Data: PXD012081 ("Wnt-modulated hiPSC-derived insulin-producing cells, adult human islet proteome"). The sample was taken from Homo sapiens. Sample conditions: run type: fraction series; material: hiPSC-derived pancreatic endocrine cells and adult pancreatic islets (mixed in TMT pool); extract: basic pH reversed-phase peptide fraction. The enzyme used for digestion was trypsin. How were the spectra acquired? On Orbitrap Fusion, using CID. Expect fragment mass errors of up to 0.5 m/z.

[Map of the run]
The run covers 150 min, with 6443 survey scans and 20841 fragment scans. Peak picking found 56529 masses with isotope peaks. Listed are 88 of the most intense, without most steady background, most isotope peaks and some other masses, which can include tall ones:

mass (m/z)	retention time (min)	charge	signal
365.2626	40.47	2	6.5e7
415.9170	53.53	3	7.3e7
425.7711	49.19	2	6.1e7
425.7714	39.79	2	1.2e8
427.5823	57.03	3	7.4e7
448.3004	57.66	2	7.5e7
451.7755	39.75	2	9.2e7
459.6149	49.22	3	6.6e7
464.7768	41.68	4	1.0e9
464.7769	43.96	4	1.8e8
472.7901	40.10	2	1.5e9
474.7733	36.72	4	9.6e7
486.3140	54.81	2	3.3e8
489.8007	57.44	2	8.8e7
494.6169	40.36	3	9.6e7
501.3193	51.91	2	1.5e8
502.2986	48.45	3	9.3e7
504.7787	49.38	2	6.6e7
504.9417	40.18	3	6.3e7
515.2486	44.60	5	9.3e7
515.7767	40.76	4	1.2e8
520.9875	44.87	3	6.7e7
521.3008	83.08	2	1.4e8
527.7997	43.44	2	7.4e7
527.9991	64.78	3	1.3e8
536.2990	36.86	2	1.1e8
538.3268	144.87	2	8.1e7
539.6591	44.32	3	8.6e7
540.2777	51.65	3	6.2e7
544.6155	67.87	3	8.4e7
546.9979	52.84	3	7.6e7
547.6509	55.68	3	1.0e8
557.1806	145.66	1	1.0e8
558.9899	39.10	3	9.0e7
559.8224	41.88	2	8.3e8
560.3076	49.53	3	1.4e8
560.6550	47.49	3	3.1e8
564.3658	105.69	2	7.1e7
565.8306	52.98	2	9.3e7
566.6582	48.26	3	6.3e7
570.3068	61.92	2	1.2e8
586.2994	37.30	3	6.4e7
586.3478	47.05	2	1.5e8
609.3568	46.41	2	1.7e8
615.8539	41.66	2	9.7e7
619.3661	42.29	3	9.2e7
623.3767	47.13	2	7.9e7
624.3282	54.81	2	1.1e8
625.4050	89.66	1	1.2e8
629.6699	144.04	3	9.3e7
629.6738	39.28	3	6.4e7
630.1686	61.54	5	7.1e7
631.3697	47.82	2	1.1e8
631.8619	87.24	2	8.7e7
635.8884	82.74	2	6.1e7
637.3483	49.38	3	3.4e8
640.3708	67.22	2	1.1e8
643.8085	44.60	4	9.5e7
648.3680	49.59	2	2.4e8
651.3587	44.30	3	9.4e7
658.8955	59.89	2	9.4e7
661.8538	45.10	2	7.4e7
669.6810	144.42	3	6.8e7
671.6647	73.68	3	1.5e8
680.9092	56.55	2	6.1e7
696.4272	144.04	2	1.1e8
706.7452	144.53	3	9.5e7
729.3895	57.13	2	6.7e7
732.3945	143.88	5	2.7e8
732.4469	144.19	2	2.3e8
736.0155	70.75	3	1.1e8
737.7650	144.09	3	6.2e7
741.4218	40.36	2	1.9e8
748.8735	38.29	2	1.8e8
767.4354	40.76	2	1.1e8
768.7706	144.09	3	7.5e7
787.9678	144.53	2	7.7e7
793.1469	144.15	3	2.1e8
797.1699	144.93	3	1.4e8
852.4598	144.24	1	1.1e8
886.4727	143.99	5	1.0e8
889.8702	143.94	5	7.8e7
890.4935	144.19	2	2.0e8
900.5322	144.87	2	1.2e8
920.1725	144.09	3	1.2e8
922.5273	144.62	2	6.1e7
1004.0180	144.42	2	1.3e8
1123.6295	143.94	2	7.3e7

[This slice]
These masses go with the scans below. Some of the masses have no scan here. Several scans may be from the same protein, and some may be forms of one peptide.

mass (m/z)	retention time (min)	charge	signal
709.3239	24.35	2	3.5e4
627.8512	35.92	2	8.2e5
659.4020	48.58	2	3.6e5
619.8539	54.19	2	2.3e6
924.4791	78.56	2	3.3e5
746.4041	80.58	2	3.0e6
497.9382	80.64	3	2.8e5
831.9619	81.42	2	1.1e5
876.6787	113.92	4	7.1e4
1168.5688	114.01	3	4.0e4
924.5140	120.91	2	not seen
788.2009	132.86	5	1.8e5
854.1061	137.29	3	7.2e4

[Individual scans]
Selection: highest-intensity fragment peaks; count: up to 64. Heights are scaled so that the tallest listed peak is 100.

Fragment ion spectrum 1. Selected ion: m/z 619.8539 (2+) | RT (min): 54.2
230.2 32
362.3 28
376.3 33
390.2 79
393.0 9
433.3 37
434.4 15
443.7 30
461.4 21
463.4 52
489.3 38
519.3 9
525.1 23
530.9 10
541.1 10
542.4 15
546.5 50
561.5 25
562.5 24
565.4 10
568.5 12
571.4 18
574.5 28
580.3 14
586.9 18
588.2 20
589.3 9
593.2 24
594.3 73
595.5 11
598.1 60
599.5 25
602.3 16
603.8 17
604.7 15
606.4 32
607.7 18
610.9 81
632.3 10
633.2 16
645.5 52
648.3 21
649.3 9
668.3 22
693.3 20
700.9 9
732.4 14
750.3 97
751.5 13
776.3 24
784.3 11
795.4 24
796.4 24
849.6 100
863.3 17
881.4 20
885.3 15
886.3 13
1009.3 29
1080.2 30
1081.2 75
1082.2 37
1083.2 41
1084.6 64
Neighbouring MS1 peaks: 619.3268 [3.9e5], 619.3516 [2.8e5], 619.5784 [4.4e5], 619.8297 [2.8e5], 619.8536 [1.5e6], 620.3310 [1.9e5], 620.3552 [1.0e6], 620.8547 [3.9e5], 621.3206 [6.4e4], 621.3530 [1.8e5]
Sequence: [+229.1629]-C[+57.0215]VGVMSK[+229.1629] - 99%
Protein: TATA-binding protein-associated factor 172 (BTAF1, O14981)
Ions assigned: a1 at 362.3; y1 at 376.3; b1 at 390.2; a2 at 461.4; y2 at 463.4; b2 at 489.3; b3 at 546.5; y3 at 594.3; y3 isotope at 595.5; prec-H2O^2 at 610.9; b4 at 645.5; y4 at 693.3; y5-H2O at 732.4; y5 at 750.3; y5 isotope at 751.5; b5 at 776.3; y6 at 849.6; b6 at 863.3

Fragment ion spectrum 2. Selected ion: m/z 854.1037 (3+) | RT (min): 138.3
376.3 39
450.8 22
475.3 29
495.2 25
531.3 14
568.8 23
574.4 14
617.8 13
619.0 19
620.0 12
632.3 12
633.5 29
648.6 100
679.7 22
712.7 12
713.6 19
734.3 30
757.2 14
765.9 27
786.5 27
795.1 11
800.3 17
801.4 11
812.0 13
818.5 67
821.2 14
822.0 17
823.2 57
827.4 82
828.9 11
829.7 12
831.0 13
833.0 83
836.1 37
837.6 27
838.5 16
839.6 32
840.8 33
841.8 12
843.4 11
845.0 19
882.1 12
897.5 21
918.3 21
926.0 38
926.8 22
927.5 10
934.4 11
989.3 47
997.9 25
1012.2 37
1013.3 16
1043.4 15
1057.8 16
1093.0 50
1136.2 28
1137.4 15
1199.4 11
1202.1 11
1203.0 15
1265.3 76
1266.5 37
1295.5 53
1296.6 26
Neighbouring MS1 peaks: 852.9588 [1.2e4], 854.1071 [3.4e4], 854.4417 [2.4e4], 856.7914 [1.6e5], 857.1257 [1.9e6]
Sequence: [+229.1629]-N[+0.9840]SVTGGTAAFEPSVDYC[+57.0215]VVK[+229.1629] - 95%
Protein: Multifunctional protein CAD (CAD, P27708)
Ions assigned: y1 at 376.3; y2 at 475.3; b3 at 531.3; b10^2 at 568.8; y3 at 574.4; b4 at 632.3; b11^2 at 633.5; y10^2 at 712.7; y4 at 734.3; b14-H2O^2 at 765.9; y11^2 at 786.5; y12^2 at 822.0; b15-H2O^2 at 823.2; y5 at 897.5; b8 at 918.3; b9 at 989.3; y6 at 1012.2; y6 isotope at 1013.3; b18^2 at 1043.4; b19^2 at 1093.0; b10 at 1136.2; b10 isotope at 1137.4; b11 at 1265.3; b11 isotope at 1266.5; y9 at 1295.5; y9 isotope at 1296.6

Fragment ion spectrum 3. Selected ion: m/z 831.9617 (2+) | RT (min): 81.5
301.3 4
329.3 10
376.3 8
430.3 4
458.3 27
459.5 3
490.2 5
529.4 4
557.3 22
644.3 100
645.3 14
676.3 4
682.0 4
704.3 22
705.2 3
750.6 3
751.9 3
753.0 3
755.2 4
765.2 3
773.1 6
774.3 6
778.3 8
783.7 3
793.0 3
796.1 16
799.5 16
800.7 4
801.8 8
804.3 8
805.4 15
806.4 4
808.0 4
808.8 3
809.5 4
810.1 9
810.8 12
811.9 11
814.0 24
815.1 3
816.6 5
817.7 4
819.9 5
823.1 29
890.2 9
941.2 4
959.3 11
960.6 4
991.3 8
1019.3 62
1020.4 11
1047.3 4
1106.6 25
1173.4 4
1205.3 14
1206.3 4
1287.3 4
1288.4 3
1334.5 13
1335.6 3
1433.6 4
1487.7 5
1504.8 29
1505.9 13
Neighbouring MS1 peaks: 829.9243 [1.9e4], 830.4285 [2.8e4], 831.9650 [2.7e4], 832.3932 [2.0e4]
Sequence: [+229.1629]-VEVFEGEPGNK[+229.1629] - 99%
Protein: Peroxiredoxin-5, mitochondrial (PRDX5, P30044)
Ions assigned: a1 at 301.3; b1 at 329.3; y1 at 376.3; a2 at 430.3; b2 at 458.3; b2 isotope at 459.5; y2 at 490.2; b3 at 557.3; y4 at 644.3; y4 isotope at 645.3; a4 at 676.3; b4 at 704.3; b4 isotope at 705.2; y5-H2O at 755.2; a5 at 805.4; prec-H2O^2 at 823.1; b6 at 890.2; y7 at 959.3; b7 at 1019.3; b7 isotope at 1020.4; y8 at 1106.6; b9 at 1173.4; y9 at 1205.3; y9 isotope at 1206.3; y10 at 1334.5; y10 isotope at 1335.6

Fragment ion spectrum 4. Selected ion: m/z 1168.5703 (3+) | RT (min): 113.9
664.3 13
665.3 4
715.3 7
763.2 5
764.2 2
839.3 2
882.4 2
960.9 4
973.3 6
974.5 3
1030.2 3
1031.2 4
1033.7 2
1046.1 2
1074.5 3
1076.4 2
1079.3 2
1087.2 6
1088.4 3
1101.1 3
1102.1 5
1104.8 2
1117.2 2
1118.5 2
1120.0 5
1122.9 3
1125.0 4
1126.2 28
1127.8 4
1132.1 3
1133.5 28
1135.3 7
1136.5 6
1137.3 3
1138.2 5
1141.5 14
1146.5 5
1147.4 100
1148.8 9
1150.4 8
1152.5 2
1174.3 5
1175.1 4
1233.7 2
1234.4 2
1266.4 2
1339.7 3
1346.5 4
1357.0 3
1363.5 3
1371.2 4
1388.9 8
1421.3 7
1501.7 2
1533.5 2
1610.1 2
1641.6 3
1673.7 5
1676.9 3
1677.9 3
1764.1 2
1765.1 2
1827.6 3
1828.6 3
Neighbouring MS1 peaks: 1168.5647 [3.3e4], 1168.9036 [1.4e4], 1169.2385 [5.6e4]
Sequence: [+229.1629]-RITDVM[+15.9949]IC[+57.0215]AGASGVSSC[+57.0215]M[+15.9949]GDSGGPLVC[+57.0215]QK[+229.1629] - 90%
Protein: Chymotrypsinogen B2 (CTRB2, Q6GPI1) (or a close relative)
Ions assigned: y3 at 664.3; y3 isotope at 665.3; b4 at 715.3; y4 at 763.2; y4 isotope at 764.2; b15^2 at 882.4; y6 at 973.3; y6 isotope at 974.5; b7 at 1074.5; b18^2 at 1079.3; y21-H2O^2 at 1126.2; y21^2 at 1135.3; b8 at 1234.4; y11 at 1346.5; y15 at 1827.6; y15 isotope at 1828.6

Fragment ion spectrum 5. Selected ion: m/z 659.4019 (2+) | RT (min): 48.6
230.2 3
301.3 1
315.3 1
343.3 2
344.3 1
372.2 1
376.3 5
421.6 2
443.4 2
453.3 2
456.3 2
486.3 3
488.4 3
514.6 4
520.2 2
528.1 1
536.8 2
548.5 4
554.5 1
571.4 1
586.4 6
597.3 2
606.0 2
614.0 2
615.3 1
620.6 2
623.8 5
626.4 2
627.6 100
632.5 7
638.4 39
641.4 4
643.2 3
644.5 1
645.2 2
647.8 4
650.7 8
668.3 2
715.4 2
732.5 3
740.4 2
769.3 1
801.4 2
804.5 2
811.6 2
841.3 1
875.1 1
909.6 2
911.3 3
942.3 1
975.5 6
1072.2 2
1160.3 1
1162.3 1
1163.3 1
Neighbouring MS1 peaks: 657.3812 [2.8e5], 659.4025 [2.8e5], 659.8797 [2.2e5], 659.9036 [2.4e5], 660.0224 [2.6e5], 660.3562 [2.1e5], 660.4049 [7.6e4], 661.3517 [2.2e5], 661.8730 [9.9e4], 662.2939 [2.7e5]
Sequence: [+229.1629]-AAAAM[+15.9949]APIK[+229.1629] - 90%
Protein: Peroxiredoxin-5, mitochondrial (PRDX5, P30044)
Ions assigned: y1 at 376.3; b3 at 443.4; b4 at 514.6; y3 at 586.4; prec-H2O^2 at 650.7; b6 at 732.5

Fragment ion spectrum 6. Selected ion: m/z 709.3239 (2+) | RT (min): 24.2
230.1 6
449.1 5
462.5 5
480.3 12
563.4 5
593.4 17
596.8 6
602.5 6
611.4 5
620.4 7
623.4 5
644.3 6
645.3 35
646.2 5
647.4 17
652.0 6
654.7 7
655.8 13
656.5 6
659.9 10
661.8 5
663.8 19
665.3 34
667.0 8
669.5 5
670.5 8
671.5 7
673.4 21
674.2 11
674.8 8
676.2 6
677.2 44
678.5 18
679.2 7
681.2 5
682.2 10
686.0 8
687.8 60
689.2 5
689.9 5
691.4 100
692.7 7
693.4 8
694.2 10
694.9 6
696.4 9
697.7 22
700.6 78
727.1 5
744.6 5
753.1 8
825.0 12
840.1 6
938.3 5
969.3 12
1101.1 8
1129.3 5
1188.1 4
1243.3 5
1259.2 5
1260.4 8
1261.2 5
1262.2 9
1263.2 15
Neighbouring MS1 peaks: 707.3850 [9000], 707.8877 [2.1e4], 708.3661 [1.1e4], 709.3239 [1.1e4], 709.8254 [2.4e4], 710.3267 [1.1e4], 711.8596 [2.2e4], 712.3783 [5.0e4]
Sequence: [+229.1629]-SYIC[+57.0215]SEC[+57.0215]NR - 99%
Protein: Zinc finger and BTB domain-containing protein 16 (ZBTB16, Q05516)
Ions assigned: y3 at 449.1; b2 at 480.3; b3 at 593.4; y5 at 665.3; prec-H2O^2 at 700.6; b4 at 753.1; y6 at 825.0; y7 at 938.3; b6 at 969.3; b7 at 1129.3; b8 at 1243.3

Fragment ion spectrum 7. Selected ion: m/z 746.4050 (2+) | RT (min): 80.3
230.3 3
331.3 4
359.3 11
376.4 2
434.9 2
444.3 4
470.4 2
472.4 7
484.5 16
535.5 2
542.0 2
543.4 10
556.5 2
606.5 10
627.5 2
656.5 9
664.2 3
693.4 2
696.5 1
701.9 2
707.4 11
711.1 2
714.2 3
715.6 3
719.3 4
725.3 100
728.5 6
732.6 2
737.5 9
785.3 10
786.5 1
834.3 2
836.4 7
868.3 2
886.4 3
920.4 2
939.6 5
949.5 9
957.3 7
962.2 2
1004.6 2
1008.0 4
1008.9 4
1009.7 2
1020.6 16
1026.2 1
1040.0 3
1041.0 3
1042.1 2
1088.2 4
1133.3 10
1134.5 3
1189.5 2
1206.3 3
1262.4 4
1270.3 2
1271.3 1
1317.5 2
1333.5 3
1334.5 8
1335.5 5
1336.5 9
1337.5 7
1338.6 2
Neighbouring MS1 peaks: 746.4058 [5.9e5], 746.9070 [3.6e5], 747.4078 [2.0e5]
Sequence: [+229.1629]-EIALETAMTQR - 99%
Protein: Tyrosine-protein phosphatase non-receptor type 13 (PTPN13, Q12923)
Ions assigned: a1 at 331.3; b1 at 359.3; a2 at 444.3; b2 at 472.4; b3 at 543.4; y5 at 606.5; b4 at 656.5; y6 at 707.4; prec-H2O^2 at 737.5; b5 at 785.3; b5 isotope at 786.5; y7 at 836.4; b6 at 886.4; b7-H2O at 939.6; y8 at 949.5; y9 at 1020.6; b9 at 1189.5

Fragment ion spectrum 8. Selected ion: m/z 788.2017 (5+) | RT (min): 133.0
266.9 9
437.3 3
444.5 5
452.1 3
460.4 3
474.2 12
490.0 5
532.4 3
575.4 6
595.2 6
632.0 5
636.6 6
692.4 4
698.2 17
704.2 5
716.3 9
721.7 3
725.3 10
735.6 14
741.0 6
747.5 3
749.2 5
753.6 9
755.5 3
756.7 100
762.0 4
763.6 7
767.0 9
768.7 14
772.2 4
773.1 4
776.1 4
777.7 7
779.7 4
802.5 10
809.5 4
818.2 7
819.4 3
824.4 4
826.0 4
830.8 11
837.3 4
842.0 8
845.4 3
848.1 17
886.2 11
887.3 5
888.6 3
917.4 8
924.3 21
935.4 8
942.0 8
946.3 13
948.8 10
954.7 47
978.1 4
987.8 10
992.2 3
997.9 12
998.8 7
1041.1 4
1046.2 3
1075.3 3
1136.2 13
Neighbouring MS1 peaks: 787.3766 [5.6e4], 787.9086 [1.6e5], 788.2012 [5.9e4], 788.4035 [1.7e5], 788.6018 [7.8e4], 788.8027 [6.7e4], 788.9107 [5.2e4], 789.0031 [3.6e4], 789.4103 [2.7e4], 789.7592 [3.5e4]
Sequence: [+229.1629]-MVDENC[+57.0215]VGFDHTVK[+229.1629]PVSDMELETPTDK[+229.1629]R - 99%
Protein: Multifunctional protein CAD (CAD, P27708)
Ions assigned: y2^2 at 266.9; b2 at 460.4; y6^2 at 474.2; y2 at 532.4; b3 at 575.4; b4 at 704.2; y10^2 at 725.3; y15^3 at 735.6; y16^3 at 768.7; y17^3 at 802.5; b18^3 at 830.8; y5 at 845.4; y18^3 at 848.1; y19^3 at 886.2; b20^3 at 917.4; y14^2 at 924.3; y20^3 at 935.4; y6 at 946.3; b22^3 at 997.9; b14^2 at 1046.2; b26^3 at 1136.2

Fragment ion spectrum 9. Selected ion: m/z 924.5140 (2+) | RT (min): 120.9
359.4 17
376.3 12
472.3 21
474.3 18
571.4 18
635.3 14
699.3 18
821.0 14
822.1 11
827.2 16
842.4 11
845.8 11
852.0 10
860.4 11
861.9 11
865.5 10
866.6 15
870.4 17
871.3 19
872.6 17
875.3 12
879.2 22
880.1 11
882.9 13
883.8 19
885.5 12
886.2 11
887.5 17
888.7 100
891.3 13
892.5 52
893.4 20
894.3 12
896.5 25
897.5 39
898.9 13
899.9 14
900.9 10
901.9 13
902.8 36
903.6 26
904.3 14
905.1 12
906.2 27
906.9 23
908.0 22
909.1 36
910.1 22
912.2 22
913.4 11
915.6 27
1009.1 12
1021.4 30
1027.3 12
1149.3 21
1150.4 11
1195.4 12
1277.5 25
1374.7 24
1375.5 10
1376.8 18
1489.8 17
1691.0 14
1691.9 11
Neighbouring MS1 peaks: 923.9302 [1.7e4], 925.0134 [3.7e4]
Sequence: [+229.1629]-EIVQQSLSVGNFAAR - 99%
Protein: BEN domain-containing protein 3 (BEND3, Q5T5X7)
Ions assigned: b2 at 472.3; b3 at 571.4; y6 at 635.3; b4 at 699.3; b5 at 827.2; b6-H2O at 896.5; b6-NH3 at 897.5; prec-H2O^2 at 915.6; y10 at 1021.4; y11 at 1149.3; y11 isotope at 1150.4; y12 at 1277.5; y13 at 1376.8; y14 at 1489.8

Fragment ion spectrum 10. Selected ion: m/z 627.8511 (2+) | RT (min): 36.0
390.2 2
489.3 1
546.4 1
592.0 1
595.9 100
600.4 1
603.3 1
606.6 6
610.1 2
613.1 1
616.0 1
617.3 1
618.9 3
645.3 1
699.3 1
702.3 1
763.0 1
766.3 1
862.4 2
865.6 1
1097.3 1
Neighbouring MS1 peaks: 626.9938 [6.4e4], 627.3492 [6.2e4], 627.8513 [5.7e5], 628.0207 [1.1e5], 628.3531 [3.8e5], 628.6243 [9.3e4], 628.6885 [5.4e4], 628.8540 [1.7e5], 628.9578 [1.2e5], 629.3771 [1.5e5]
Sequence: [+229.1629]-C[+57.0215]VGVM[+15.9949]SK[+229.1629] - 90%
Protein: TATA-binding protein-associated factor 172 (BTAF1, O14981)
Ions assigned: prec-H2O^2 at 618.9

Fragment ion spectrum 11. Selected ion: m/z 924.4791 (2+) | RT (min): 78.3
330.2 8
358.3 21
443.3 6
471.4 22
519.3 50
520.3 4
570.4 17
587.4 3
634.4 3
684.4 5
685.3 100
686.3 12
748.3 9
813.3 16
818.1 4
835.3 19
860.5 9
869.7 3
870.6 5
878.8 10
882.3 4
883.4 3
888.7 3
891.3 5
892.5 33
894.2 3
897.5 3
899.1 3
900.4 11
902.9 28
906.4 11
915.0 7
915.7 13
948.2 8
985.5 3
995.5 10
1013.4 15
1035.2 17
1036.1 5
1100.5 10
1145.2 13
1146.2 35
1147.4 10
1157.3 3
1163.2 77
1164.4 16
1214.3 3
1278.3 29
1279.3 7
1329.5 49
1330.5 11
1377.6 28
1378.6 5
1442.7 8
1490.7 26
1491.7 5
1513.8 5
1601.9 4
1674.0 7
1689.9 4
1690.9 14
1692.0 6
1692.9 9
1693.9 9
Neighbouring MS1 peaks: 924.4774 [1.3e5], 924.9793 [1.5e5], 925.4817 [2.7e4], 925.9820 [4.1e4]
Sequence: [+229.1629]-QIVDQSLSGGDLAC[+57.0215]R - 99%
Protein: BEN domain-containing protein 3 (BEND3, Q5T5X7)
Ions assigned: a1 at 330.2; b1 at 358.3; a2 at 443.3; b2 at 471.4; y4 at 519.3; y4 isotope at 520.3; b3 at 570.4; y5 at 634.4; b4 at 685.3; b4 isotope at 686.3; y7 at 748.3; b5 at 813.3; y8-NH3 at 818.1; y8 at 835.3; b6-H2O at 882.3; b6 at 900.4; prec-H2O^2 at 915.7; y9 at 948.2; a7 at 985.5; b7-H2O at 995.5; b7 at 1013.4; y10 at 1035.2; y10 isotope at 1036.1; b8 at 1100.5; b9 at 1157.3; y11 at 1163.2; y11 isotope at 1164.4; y12 at 1278.3; y12 isotope at 1279.3; b11 at 1329.5; b11 isotope at 1330.5; y13 at 1377.6; y13 isotope at 1378.6; b12 at 1442.7; y14 at 1490.7; y14 isotope at 1491.7; b13 at 1513.8; b14 at 1674.0

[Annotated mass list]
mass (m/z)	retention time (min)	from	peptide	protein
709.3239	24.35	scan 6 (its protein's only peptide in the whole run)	[+229.1629]-SYIC[+57.0215]SEC[+57.0215]NR	ZBTB16 (rests on one peptide)
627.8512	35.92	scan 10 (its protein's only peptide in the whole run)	[+229.1629]-C[+57.0215]VGVM[+15.9949]SK[+229.1629]	BTAF1 (rests on one peptide)
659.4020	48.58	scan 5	[+229.1629]-AAAAM[+15.9949]APIK[+229.1629]	PRDX5
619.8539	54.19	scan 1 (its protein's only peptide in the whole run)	[+229.1629]-C[+57.0215]VGVMSK[+229.1629]	BTAF1 (rests on one peptide)
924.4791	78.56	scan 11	[+229.1629]-QIVDQSLSGGDLAC[+57.0215]R	BEND3
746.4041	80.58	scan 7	[+229.1629]-EIALETAMTQR	PTPN13
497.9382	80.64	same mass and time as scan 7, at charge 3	[+229.1629]-EIALETAMTQR	PTPN13
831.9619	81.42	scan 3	[+229.1629]-VEVFEGEPGNK[+229.1629]	PRDX5
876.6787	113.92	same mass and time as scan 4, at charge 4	[+229.1629]-RITDVM[+15.9949]IC[+57.0215]AGASGVSSC[+57.0215]M[+15.9949]GDSGGPLVC[+57.0215]QK[+229.1629]	CTRB2 (or a close relative)
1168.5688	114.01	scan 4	[+229.1629]-RITDVM[+15.9949]IC[+57.0215]AGASGVSSC[+57.0215]M[+15.9949]GDSGGPLVC[+57.0215]QK[+229.1629]	CTRB2 (or a close relative)
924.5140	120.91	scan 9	[+229.1629]-EIVQQSLSVGNFAAR	BEND3
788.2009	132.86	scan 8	[+229.1629]-MVDENC[+57.0215]VGFDHTVK[+229.1629]PVSDMELETPTDK[+229.1629]R	CAD
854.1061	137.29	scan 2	[+229.1629]-N[+0.9840]SVTGGTAAFEPSVDYC[+57.0215]VVK[+229.1629]	CAD

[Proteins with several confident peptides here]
- Scans 2 and 8: 2 peptides of Multifunctional protein CAD (CAD, P27708). These scans cover residues 720-739 and 782-809 of its 2225 residues.
- Scans 3 and 5: 2 peptides of Peroxiredoxin-5, mitochondrial (PRDX5, P30044). These scans cover residues 49-57 and 65-75 of its 214 residues.
- Scans 9 and 11: 2 peptides of BEN domain-containing protein 3 (BEND3, Q5T5X7). These scans cover residues 255-269 and 728-742 of its 828 residues.